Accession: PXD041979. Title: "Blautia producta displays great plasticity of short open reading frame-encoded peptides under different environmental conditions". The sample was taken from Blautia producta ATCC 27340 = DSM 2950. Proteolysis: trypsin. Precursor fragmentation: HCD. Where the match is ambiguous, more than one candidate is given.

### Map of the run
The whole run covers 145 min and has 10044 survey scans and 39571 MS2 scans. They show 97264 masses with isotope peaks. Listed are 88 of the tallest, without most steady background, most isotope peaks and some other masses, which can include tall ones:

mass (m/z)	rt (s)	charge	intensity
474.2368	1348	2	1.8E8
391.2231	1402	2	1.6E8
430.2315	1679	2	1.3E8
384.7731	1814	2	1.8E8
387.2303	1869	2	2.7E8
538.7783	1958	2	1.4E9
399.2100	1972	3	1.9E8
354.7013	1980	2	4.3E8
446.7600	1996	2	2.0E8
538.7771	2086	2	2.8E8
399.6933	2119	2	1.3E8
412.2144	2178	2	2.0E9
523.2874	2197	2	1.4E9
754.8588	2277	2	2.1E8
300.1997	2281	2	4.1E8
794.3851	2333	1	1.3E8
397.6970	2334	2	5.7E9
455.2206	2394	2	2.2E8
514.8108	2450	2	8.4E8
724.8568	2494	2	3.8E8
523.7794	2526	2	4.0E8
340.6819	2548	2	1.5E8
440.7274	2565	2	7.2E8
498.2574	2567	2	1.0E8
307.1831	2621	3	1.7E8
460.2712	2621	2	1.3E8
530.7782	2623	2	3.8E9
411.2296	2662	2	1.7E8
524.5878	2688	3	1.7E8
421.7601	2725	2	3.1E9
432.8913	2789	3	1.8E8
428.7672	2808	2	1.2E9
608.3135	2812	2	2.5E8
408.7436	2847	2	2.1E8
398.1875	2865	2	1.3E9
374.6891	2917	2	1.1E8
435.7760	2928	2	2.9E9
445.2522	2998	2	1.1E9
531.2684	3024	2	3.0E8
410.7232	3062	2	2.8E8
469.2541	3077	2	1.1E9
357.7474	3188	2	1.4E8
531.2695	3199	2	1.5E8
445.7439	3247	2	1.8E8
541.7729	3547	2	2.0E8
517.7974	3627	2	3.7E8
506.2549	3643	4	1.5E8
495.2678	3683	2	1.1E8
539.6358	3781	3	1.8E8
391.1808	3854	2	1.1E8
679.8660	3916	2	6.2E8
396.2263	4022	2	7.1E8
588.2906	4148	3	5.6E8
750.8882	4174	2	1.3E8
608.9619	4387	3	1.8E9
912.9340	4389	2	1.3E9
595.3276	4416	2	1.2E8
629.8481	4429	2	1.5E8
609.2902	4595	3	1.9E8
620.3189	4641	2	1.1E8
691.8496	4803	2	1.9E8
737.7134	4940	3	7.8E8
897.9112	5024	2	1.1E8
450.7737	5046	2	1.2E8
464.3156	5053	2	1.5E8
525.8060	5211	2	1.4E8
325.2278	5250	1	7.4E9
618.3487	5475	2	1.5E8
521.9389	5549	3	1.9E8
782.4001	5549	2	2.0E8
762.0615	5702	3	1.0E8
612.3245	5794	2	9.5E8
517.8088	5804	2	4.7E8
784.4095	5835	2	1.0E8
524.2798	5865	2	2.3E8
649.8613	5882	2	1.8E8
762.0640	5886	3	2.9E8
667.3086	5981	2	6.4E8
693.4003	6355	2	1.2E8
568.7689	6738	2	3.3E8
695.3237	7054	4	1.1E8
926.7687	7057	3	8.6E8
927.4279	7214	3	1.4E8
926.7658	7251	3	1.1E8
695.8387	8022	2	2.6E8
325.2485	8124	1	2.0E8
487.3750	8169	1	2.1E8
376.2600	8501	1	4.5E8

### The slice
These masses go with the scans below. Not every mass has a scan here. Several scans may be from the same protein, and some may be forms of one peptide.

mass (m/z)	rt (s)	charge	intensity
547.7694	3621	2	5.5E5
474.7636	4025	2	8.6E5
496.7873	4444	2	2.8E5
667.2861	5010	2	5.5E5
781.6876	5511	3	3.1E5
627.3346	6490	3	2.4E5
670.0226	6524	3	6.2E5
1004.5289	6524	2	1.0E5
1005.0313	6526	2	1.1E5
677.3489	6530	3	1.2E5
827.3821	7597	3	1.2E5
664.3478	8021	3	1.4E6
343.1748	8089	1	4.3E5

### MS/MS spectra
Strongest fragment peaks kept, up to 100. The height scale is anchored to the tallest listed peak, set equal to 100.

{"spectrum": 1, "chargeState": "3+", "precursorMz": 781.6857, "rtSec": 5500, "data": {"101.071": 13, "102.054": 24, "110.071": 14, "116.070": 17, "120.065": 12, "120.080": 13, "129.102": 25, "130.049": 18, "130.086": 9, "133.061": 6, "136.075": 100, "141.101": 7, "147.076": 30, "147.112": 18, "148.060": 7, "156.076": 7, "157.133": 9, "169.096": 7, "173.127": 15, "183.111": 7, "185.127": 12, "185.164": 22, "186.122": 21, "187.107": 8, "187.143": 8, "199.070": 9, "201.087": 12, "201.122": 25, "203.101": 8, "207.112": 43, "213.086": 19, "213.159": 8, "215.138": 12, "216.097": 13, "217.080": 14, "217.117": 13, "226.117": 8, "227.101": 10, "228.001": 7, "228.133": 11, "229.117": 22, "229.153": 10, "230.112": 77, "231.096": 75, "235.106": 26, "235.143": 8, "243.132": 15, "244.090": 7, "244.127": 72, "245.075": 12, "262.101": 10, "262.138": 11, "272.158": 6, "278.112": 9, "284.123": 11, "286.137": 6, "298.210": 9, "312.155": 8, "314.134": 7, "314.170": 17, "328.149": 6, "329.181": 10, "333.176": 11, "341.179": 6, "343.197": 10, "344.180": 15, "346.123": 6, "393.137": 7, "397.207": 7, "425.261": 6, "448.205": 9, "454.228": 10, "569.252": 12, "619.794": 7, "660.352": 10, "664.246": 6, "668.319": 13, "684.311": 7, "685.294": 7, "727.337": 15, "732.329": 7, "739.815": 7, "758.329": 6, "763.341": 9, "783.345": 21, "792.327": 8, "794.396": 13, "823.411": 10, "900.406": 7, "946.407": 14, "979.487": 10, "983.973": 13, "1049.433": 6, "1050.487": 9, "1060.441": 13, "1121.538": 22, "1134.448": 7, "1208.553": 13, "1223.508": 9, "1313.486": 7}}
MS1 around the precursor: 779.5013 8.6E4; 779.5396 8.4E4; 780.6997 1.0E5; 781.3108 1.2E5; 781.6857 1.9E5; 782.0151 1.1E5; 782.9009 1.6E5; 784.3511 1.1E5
Putative peptide: IAISAN(+0.98)GVNYDYNYDVDGSYK as its M+1 isotope
Estimated confidence: likely, 65%
Next best: IAISANGVN(+0.98)YDYNYDVDGSYK as its M+1 isotope (long shot, 15%); IAISAN(+0.98)GVN(+0.98)YDYNYDVDGSYK (long shot, 5%)
The 1 Da shift has two readings: isotope or deamidation.
From: Phage capsid protein (GXM18_17890, A0ABX6JAP0)
What each peak is (top candidate):
m/z 147.112: y1
m/z 397.207: y3
m/z 454.228: y4
m/z 569.252: y5
m/z 668.319: y6
m/z 783.345: y7
m/z 946.407: y8
m/z 1060.441: y9
m/z 1223.508: y10
m/z 185.127: b2
m/z 298.210: b3
m/z 129.102: y1-H2O
m/z 130.086: y1-NH3
m/z 147.076: y2-NH3++
m/z 157.133: a2
m/z 136.075: imm Y

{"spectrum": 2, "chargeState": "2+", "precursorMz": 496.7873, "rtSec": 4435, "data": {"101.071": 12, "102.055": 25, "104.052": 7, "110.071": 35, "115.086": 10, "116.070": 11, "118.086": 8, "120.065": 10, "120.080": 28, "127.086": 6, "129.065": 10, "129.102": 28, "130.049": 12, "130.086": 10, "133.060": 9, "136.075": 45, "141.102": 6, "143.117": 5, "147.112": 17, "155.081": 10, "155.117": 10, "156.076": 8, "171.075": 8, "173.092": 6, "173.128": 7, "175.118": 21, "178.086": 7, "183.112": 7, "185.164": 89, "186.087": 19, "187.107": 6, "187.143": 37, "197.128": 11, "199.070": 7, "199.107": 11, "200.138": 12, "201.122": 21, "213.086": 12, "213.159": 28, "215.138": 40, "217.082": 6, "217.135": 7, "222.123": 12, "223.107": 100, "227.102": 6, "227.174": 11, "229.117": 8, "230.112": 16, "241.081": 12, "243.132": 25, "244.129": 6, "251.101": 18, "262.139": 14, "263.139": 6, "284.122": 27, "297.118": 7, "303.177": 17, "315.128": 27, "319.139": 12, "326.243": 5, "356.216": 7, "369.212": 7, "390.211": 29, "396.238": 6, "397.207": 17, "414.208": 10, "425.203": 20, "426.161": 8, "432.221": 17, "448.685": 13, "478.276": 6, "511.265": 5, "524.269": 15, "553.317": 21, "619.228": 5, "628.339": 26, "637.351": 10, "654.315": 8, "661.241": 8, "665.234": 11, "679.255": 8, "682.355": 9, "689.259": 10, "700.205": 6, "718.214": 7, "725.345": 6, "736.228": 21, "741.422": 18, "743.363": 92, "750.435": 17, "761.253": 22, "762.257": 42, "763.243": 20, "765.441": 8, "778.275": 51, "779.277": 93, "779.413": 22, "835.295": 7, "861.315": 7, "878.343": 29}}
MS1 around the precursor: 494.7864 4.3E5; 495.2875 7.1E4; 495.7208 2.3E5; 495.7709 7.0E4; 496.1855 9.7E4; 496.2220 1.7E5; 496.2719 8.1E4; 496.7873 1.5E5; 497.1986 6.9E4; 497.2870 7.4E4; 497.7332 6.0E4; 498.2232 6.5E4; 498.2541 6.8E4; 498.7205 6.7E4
Putative peptide: LEILVYDK
Estimated confidence: very likely, 90%
Next best: n/a
From: Phage capsid protein (GXM18_17890, A0ABX6JAP0)
What each peak is:
m/z 147.112: y1
m/z 262.139: y2
m/z 425.203: y3
m/z 524.269: y4
m/z 637.351: y5
m/z 750.435: y6
m/z 243.132: b2
m/z 356.216: b3
m/z 129.102: y1-H2O
m/z 130.086: y1-NH3
m/z 244.129: y2-H2O
m/z 215.138: a2
m/z 102.055: imm E
m/z 136.075: imm Y

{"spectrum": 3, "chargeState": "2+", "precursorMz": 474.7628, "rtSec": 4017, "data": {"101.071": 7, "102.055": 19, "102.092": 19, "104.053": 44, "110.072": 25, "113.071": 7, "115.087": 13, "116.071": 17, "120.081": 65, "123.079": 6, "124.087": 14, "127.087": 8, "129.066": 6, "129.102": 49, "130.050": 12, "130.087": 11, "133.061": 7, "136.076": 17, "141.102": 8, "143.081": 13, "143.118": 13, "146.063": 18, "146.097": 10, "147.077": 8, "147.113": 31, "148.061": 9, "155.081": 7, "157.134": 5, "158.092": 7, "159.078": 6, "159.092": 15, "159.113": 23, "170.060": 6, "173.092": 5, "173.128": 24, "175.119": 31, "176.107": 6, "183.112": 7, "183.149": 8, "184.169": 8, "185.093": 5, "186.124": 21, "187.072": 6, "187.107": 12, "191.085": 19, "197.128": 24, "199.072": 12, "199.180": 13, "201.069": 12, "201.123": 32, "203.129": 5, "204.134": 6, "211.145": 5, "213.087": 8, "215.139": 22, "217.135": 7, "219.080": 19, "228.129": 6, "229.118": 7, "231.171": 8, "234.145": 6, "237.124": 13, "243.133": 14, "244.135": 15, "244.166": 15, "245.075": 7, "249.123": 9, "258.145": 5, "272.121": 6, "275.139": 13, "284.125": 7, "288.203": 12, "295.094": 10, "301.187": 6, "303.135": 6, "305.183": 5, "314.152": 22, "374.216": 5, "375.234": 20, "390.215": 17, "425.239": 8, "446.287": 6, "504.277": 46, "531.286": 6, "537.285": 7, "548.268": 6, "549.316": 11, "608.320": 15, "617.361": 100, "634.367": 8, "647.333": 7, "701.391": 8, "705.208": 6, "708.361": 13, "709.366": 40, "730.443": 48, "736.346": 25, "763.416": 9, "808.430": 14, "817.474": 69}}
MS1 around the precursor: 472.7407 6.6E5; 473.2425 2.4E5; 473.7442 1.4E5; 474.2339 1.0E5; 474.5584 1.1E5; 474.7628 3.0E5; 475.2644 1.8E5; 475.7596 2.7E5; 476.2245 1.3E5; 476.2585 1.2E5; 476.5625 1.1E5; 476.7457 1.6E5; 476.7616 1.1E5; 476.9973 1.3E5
Putative peptide: MSIIESIR
Estimated confidence: near certain, 99%
Next best: n/a
From: Chloramphenicol resistance protein (GXM18_27465, A0ABX6JFC2)
What each peak is:
m/z 175.119: y1
m/z 288.203: y2
m/z 375.234: y3
m/z 504.277: y4
m/z 617.361: y5
m/z 730.443: y6
m/z 817.474: y7
m/z 219.080: b2
m/z 158.092: y1-NH3
m/z 201.069: b2-H2O
m/z 314.152: b3-H2O
m/z 191.085: a2
m/z 102.055: imm E
m/z 104.053: imm M

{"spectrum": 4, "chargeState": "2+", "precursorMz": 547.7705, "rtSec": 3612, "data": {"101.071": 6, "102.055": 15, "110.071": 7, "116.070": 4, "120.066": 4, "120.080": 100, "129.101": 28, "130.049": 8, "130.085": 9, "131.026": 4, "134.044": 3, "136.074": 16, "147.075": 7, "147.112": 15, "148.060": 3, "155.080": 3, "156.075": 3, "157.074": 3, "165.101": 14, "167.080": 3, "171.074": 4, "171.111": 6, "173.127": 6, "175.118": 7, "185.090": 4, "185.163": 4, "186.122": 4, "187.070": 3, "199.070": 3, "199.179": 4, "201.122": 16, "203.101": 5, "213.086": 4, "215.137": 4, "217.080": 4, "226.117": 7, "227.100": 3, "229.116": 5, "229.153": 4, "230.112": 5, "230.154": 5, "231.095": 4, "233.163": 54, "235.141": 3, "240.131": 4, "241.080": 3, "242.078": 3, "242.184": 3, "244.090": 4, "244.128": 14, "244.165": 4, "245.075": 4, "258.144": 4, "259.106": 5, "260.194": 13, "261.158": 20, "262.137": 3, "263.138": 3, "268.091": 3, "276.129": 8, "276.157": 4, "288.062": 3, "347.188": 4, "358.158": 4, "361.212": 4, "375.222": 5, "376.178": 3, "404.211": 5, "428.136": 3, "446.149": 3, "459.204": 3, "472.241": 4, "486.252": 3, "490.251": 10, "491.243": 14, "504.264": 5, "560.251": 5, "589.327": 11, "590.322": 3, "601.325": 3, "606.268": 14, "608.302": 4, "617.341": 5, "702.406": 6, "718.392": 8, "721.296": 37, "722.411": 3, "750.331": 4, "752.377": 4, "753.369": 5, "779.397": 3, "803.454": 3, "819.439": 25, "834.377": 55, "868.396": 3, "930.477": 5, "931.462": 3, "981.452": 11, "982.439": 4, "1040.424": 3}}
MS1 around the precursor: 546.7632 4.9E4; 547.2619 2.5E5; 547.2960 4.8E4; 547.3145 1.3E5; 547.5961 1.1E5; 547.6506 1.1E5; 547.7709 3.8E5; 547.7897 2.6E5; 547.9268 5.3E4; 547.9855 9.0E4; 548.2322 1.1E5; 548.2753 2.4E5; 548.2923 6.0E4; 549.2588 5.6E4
Putative peptide: LFIDDSGAEK
Estimated confidence: near certain, 99%
Next best: n/a
From: Phage capsid protein (GXM18_17890, A0ABX6JAP0)
What each peak is:
m/z 147.112: y1
m/z 276.157: y2
m/z 347.188: y3
m/z 404.211: y4
m/z 491.243: y5
m/z 606.268: y6
m/z 721.296: y7
m/z 834.377: y8
m/z 981.452: y9
m/z 261.158: b2
m/z 129.101: y1-H2O
m/z 130.085: y1-NH3
m/z 258.144: y2-H2O
m/z 233.163: a2
m/z 201.122: internal-ID-CO
m/z 229.116: internal-ID
m/z 102.055: imm E
m/z 120.080: imm F

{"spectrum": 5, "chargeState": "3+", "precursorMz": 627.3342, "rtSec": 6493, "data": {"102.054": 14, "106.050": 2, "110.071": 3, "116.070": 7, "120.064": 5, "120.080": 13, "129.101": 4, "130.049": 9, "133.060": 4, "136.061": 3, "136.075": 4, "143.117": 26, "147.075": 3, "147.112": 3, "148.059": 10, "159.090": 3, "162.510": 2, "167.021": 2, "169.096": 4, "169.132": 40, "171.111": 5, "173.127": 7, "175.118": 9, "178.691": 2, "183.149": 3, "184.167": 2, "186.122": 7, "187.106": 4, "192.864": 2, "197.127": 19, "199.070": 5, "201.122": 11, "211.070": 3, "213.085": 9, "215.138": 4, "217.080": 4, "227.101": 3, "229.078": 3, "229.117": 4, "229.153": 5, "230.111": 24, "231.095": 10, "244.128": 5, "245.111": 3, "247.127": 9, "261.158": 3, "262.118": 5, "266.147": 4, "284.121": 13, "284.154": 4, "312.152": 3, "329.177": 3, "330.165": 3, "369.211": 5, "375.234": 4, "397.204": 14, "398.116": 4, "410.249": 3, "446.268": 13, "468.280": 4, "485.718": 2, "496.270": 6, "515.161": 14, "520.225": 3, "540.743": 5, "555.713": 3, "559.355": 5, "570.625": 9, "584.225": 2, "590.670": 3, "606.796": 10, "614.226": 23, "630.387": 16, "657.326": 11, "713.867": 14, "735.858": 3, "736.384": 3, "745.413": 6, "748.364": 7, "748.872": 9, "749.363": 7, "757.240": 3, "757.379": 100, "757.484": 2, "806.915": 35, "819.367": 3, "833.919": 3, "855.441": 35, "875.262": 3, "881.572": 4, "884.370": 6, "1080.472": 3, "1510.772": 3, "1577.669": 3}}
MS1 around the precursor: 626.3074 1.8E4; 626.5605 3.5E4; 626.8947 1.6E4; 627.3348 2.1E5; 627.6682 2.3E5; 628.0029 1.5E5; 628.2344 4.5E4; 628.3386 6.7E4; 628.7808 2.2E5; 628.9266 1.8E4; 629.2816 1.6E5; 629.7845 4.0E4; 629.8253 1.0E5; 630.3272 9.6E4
Putative peptide: GLPVSLTPSNFDALATVR with a sodium ion in place of a proton (+21.982 Da) (unlocalised)
Estimated confidence: very likely, 90%
Next best: n/a
From: Phage capsid protein (GXM18_17890, A0ABX6JAP0)
What each peak is:
m/z 175.118: y1
m/z 375.234: y3
m/z 446.268: y4
m/z 559.355: y5
m/z 630.387: y6
m/z 606.796: y11++
m/z 657.326: y12++
m/z 713.867: y13++
m/z 757.379: y14++
m/z 806.915: y15++
m/z 855.441: y16++
m/z 570.625: y16+++
m/z 171.111: b2
m/z 748.364: y14-H2O++
m/z 748.872: y14-NH3++
m/z 143.117: a2
m/z 120.080: imm F

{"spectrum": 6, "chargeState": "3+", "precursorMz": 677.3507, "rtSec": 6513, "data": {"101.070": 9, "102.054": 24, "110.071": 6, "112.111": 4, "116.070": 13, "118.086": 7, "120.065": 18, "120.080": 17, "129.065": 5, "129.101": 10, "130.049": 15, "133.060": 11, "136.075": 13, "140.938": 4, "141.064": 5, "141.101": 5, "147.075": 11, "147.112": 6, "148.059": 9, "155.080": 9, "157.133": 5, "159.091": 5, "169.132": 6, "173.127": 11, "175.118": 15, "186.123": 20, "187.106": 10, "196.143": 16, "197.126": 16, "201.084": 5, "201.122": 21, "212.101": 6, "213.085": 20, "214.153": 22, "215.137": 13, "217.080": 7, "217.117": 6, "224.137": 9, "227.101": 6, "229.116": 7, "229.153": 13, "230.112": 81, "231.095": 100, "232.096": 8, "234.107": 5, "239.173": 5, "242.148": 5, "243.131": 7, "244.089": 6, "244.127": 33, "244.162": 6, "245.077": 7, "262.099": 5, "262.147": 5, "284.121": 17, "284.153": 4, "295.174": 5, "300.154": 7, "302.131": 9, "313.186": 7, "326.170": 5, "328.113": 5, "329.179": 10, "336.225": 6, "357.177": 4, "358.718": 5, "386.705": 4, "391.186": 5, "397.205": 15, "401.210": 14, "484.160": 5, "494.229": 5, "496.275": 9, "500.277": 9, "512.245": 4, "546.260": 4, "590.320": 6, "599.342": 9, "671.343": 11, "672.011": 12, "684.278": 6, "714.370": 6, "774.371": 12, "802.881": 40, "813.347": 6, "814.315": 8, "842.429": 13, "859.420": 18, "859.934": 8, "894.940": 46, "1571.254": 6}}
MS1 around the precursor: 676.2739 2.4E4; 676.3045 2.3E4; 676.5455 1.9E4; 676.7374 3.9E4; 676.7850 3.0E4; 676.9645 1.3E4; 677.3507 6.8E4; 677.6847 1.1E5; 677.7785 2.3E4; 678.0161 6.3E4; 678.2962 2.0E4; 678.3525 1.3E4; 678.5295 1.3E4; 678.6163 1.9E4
Putative peptide: QIALGPMDLVQGADVVPER with a sodium ion in place of a proton (+21.982 Da) (unlocalised)
Estimated confidence: very likely, 90%
Next best: n/a
From: Phage capsid protein (GXM18_17890, A0ABX6JAP0)
What each peak is:
m/z 175.118: y1
m/z 401.210: y3
m/z 500.277: y4
m/z 599.342: y5
m/z 714.370: y6
m/z 842.429: y8
m/z 774.371: y14++
m/z 802.881: y15++
m/z 859.420: y16++
m/z 894.940: y17++
m/z 242.148: b2
m/z 313.186: b3
m/z 224.137: b2-H2O
m/z 295.174: b3-H2O
m/z 101.070: a1
m/z 214.153: a2
m/z 671.343: parent-H2O+++
m/z 244.089: internal-GAD
m/z 326.170: internal-VPE
m/z 102.054: imm E

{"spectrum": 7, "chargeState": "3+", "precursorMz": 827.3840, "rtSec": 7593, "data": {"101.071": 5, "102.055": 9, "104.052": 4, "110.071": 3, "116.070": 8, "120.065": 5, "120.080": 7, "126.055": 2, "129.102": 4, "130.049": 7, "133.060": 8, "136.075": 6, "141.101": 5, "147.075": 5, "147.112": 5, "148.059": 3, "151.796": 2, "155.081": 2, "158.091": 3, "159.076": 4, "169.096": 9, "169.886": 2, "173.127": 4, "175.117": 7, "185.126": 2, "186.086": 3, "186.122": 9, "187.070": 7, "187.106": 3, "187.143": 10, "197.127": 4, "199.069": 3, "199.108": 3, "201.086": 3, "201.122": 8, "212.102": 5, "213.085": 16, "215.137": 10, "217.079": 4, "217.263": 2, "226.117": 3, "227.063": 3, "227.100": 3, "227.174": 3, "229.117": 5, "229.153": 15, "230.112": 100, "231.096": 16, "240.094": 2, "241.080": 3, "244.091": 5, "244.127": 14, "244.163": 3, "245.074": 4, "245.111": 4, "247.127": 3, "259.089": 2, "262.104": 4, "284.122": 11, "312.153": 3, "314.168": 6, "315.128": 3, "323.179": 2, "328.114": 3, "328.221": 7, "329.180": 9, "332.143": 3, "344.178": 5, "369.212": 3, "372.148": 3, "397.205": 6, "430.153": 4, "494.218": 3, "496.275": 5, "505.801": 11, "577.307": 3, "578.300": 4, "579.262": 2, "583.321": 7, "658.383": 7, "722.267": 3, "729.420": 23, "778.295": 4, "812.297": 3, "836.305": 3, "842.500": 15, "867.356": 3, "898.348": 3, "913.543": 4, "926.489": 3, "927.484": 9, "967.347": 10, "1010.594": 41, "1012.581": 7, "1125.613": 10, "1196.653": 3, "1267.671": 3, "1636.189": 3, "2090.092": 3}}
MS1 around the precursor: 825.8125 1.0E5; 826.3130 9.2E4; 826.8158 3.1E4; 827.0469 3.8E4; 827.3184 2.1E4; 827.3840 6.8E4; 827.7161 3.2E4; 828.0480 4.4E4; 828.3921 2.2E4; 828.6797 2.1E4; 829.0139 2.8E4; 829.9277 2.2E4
Putative peptide: DAQDYENMMNAADPAIAQELLR as its M+1 isotope
Estimated confidence: very likely, 95%
Next best: n/a
From: Phage capsid protein (GXM18_17890, A0ABX6JAP0)
What each peak is:
m/z 175.117: y1
m/z 658.383: y5
m/z 729.420: y6
m/z 842.500: y7
m/z 913.543: y8
m/z 1010.594: y9
m/z 505.801: y9++
m/z 1125.613: y10
m/z 1196.653: y11
m/z 187.070: b2
m/z 315.128: b3
m/z 430.153: b4
m/z 722.267: b6
m/z 836.305: b7
m/z 967.347: b8
m/z 158.091: y1-NH3
m/z 159.076: a2
m/z 284.122: internal-ADP
m/z 372.148: internal-NAAD
m/z 397.205: internal-DPAI
m/z 101.071: imm Q
m/z 102.055: imm E
m/z 104.052: imm M
m/z 136.075: imm Y

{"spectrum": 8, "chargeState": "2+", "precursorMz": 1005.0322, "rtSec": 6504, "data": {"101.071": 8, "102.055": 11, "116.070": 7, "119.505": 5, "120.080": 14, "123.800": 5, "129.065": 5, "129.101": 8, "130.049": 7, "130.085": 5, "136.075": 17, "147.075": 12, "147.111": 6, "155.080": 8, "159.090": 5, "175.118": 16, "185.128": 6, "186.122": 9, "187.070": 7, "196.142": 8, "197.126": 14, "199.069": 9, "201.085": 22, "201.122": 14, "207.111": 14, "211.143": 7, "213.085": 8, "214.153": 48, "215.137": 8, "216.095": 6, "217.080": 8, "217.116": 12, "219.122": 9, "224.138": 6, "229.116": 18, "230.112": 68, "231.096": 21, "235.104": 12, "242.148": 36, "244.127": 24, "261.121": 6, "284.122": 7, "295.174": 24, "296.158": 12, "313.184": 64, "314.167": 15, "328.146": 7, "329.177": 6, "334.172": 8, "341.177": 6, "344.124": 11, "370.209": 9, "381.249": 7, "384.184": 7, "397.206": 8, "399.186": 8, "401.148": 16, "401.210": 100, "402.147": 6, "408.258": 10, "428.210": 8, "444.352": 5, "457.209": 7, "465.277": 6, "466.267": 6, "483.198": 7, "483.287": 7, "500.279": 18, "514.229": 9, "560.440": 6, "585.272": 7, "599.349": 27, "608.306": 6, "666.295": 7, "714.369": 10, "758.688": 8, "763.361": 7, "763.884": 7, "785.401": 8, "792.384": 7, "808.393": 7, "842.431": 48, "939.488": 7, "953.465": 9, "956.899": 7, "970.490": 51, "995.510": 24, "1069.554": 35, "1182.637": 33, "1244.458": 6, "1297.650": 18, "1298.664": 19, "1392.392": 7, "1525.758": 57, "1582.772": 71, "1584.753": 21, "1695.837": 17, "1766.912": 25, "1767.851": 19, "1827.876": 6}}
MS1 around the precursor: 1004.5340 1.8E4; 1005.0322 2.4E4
Putative peptide: QIALGPMDLVQGADVVPER as its M+1 isotope
Estimated confidence: near certain, 99%
Next best: n/a
From: Phage capsid protein (GXM18_17890, A0ABX6JAP0)
What each peak is:
m/z 175.118: y1
m/z 401.210: y3
m/z 500.279: y4
m/z 599.349: y5
m/z 714.369: y6
m/z 785.401: y7
m/z 842.431: y8
m/z 970.490: y9
m/z 1069.554: y10
m/z 1182.637: y11
m/z 1297.650: y12
m/z 1525.758: y14
m/z 1582.772: y15
m/z 1695.837: y16
m/z 1766.912: y17
m/z 242.148: b2
m/z 313.184: b3
m/z 483.287: b5
m/z 939.488: b9
m/z 384.184: y3-NH3
m/z 953.465: y9-NH3
m/z 224.138: b2-H2O
m/z 295.174: b3-H2O
m/z 296.158: b3-NH3
m/z 408.258: b4-H2O
m/z 465.277: b5-H2O
m/z 466.267: b5-NH3
m/z 808.393: b8-H2O
m/z 101.071: a1
m/z 214.153: a2
m/z 995.510: parent-H2O++
m/z 129.065: internal-GA
m/z 155.080: internal-GP
m/z 185.128: internal-IA
m/z 187.070: internal-AD
m/z 197.126: internal-VP
m/z 201.122: internal-DL-CO
m/z 229.116: internal-DL
m/z 314.167: internal-DVV
m/z 344.124: internal-PMD
m/z 401.148: internal-GPMD
m/z 457.209: internal-PMDL
m/z 102.055: imm E

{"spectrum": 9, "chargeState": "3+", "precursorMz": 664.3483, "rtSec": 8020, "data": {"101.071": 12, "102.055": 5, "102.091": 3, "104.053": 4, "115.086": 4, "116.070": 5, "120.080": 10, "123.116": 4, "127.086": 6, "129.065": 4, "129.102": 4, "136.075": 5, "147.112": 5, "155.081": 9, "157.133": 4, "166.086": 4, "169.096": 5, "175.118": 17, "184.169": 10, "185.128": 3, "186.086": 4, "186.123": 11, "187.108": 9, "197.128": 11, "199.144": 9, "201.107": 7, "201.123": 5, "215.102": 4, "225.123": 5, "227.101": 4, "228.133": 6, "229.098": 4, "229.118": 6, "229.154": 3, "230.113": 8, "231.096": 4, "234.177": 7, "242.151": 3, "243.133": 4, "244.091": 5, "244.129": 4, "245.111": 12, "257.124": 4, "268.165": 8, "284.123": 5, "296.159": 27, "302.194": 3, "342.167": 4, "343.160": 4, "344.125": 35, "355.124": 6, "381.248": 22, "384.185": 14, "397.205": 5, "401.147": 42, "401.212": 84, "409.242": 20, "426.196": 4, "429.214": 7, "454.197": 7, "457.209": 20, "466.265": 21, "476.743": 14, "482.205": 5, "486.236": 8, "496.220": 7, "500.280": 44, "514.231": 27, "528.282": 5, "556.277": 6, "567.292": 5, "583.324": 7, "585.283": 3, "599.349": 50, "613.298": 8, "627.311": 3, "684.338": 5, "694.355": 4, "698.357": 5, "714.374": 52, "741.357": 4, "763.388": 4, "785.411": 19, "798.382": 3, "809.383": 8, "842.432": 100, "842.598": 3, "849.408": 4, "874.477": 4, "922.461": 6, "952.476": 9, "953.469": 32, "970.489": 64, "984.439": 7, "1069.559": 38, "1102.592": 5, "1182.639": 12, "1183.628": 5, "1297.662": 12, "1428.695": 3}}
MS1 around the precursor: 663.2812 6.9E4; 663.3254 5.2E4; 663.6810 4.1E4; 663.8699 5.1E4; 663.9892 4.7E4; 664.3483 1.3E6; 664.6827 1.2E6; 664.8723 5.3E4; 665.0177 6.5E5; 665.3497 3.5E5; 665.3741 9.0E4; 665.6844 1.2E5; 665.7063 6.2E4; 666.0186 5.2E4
Relative to scan 6, the neutral mass is about 39.01 Da lighter. The peaks in common include that scan's y1, y3, y4, y5, y6 and y8.
Putative peptide: (-17.03)-QIALGPMDLVQGADVVPER
Estimated confidence: near certain, 99%
Next best: n/a
From: Phage capsid protein (GXM18_17890, A0ABX6JAP0)
What each peak is:
m/z 175.118: y1
m/z 401.212: y3
m/z 201.107: y3++
m/z 500.280: y4
m/z 599.349: y5
m/z 714.374: y6
m/z 785.411: y7
m/z 842.432: y8
m/z 970.489: y9
m/z 1069.559: y10
m/z 1182.639: y11
m/z 1297.662: y12
m/z 1428.695: y13
m/z 763.388: y14++
m/z 225.123: b2
m/z 296.159: b3
m/z 409.242: b4
m/z 466.265: b5
m/z 694.355: b7
m/z 809.383: b8
m/z 922.461: b9
m/z 384.185: y3-NH3
m/z 952.476: y9-H2O
m/z 953.469: y9-NH3
m/z 476.743: y9-H2O++
m/z 197.128: a2
m/z 268.165: a3
m/z 381.248: a4
m/z 127.086: internal-GP-CO
m/z 129.065: internal-GA
m/z 155.081: internal-GP
m/z 157.133: internal-IA-CO
m/z 185.128: internal-IA
m/z 186.086: internal-QG
m/z 187.108: internal-DV-CO
m/z 199.144: internal-VV
m/z 201.123: internal-DL-CO
m/z 215.102: internal-DV
m/z 227.101: internal-PE
m/z 228.133: internal-VQ
m/z 229.098: internal-PM
m/z 229.118: internal-DL
m/z 242.151: internal-ALG
m/z 244.091: internal-GAD
m/z 257.124: internal-QGA
m/z 343.160: internal-GADV
m/z 344.125: internal-PMD
m/z 401.147: internal-GPMD
m/z 457.209: internal-PMDL
m/z 556.277: internal-PMDLV
m/z 684.338: internal-PMDLVQ
m/z 101.071: imm Q
m/z 102.055: imm E
m/z 104.053: imm M

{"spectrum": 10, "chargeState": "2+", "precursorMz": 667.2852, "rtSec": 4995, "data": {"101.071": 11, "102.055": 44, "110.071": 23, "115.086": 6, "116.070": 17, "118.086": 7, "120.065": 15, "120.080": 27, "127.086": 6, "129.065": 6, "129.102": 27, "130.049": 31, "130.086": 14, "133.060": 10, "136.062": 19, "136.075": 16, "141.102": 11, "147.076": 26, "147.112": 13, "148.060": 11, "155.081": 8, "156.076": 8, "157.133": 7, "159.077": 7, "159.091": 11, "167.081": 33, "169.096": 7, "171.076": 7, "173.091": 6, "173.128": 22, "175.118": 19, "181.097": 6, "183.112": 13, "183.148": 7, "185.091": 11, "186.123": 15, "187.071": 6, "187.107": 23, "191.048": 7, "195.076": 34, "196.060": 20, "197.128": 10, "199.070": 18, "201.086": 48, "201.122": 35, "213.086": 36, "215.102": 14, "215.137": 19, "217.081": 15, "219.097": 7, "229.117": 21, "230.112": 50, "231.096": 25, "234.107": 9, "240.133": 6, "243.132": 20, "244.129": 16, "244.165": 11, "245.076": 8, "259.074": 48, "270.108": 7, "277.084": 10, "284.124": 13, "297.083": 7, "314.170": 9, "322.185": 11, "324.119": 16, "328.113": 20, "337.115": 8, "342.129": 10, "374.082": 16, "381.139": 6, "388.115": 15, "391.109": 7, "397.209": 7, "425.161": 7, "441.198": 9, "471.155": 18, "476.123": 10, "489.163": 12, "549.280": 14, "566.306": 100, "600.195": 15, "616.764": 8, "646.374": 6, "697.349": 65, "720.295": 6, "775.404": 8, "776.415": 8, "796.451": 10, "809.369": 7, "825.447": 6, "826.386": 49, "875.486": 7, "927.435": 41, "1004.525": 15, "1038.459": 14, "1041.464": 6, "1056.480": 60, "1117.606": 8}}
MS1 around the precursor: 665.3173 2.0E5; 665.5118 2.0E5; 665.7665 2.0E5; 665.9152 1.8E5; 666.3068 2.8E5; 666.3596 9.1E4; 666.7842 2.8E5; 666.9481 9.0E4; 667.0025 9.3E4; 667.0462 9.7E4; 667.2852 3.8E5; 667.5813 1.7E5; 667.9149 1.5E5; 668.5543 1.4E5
Putative peptide: EM(+15.99)ETEMPFFR as its M+1 isotope
Estimated confidence: near certain, 99%
Next best: n/a
From: Phage capsid protein (GXM18_17890, A0ABX6JAP0)
What each peak is:
m/z 175.118: y1
m/z 322.185: y2
m/z 566.306: y4
m/z 697.349: y5
m/z 826.386: y6
m/z 927.435: y7
m/z 1056.480: y8
m/z 277.084: b2
m/z 549.280: y4-NH3
m/z 1038.459: y8-H2O
m/z 213.086: b2-CH4SO
m/z 259.074: b2-H2O
m/z 342.129: b3-CH4SO
m/z 388.115: b3-H2O
m/z 489.163: b4-H2O
m/z 102.055: a1
m/z 120.080: imm F

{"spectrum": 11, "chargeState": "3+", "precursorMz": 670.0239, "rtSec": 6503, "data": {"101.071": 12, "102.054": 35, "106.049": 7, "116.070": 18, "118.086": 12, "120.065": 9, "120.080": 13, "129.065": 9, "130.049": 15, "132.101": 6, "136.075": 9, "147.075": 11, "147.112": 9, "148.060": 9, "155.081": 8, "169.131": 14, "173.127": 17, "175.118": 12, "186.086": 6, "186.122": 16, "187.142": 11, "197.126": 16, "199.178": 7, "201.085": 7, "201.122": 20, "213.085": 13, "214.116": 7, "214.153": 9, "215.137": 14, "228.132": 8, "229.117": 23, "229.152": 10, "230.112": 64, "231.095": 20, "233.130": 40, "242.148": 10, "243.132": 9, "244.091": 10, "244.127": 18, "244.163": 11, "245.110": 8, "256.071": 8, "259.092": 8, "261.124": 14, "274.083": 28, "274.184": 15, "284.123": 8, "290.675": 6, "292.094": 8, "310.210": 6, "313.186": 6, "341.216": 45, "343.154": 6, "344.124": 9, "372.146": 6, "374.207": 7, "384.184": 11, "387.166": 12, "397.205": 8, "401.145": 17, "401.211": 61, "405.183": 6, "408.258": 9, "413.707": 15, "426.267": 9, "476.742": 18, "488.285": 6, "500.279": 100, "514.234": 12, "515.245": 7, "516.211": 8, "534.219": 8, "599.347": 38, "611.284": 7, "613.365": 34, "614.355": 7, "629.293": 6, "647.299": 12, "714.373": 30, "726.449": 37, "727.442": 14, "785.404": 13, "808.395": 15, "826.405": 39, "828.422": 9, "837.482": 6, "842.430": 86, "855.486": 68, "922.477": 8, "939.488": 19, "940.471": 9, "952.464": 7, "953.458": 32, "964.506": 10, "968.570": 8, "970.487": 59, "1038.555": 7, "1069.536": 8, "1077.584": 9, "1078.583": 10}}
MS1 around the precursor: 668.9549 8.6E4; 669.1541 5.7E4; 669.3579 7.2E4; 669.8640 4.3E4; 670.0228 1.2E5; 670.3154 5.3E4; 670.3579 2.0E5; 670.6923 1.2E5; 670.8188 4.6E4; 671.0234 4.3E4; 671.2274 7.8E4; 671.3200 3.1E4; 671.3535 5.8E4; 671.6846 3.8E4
Compared with scan 9, this peptide measures about 17.03 Da heavier. Shared peaks include that scan's y1, y3, y4, y5, y6, y7, y8 and y9. Shifted by that mass: scan 9's b2 to 242.148, b3 to 313.186, b4 to 426.267, b8 to 826.405, b9 to 939.488.
Putative peptide: QIALGPMDLVQGADVVPER
Estimated confidence: near certain, 99%
Next best: n/a
From: Phage capsid protein (GXM18_17890, A0ABX6JAP0)
What each peak is:
m/z 175.118: y1
m/z 401.211: y3
m/z 500.279: y4
m/z 599.347: y5
m/z 714.373: y6
m/z 785.404: y7
m/z 842.430: y8
m/z 970.487: y9
m/z 242.148: b2
m/z 313.186: b3
m/z 426.267: b4
m/z 826.405: b8
m/z 939.488: b9
m/z 1038.555: b10
m/z 384.184: y3-NH3
m/z 953.458: y9-NH3
m/z 476.742: y9-H2O++
m/z 408.258: b4-H2O
m/z 808.395: b8-H2O
m/z 101.071: a1
m/z 214.153: a2
m/z 244.091: internal-GAD
m/z 341.216: internal-LVQ
m/z 344.124: internal-PMD
m/z 372.146: internal-QGAD
m/z 401.145: internal-GPMD
m/z 102.054: imm E

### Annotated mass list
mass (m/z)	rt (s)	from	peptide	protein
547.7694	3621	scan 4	LFIDDSGAEK	Phage capsid protein (A0ABX6JAP0)
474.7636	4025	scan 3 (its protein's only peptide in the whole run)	MSIIESIR	Chloramphenicol resistance protein (A0ABX6JFC2) (rests on one peptide)
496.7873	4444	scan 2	LEILVYDK	Phage capsid protein (A0ABX6JAP0)
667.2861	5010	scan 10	EM(+15.99)ETEMPFFR as its M+1 isotope	Phage capsid protein (A0ABX6JAP0)
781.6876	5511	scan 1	IAISAN(+0.98)GVNYDYNYDVDGSYK as its M+1 isotope (uncertain)	Phage capsid protein (A0ABX6JAP0)
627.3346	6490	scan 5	GLPVSLTPSNFDALATVR + a sodium ion in place of a proton (+21.982 Da) (site open)	Phage capsid protein (A0ABX6JAP0)
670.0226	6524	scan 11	QIALGPMDLVQGADVVPER	Phage capsid protein (A0ABX6JAP0)
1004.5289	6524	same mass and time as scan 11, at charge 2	QIALGPMDLVQGADVVPER	Phage capsid protein (A0ABX6JAP0)
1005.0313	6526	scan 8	QIALGPMDLVQGADVVPER as its M+1 isotope	Phage capsid protein (A0ABX6JAP0)
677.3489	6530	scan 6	QIALGPMDLVQGADVVPER, carrying a sodium ion in place of a proton (+21.982 Da) at an undetermined site	Phage capsid protein (A0ABX6JAP0)
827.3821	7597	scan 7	DAQDYENMMNAADPAIAQELLR as its M+1 isotope	Phage capsid protein (A0ABX6JAP0)
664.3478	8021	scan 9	(-17.03)-QIALGPMDLVQGADVVPER	Phage capsid protein (A0ABX6JAP0)
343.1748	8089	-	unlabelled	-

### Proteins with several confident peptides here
- Scans 1, 2, 4, 5, 6, 7, 8, 9, 10 and 11: 7 peptides of Phage capsid protein (GXM18_17890, A0ABX6JAP0). These scans cover residues 54-71, 78-87, 96-136, 151-171 and 261-278 of its 360 residues.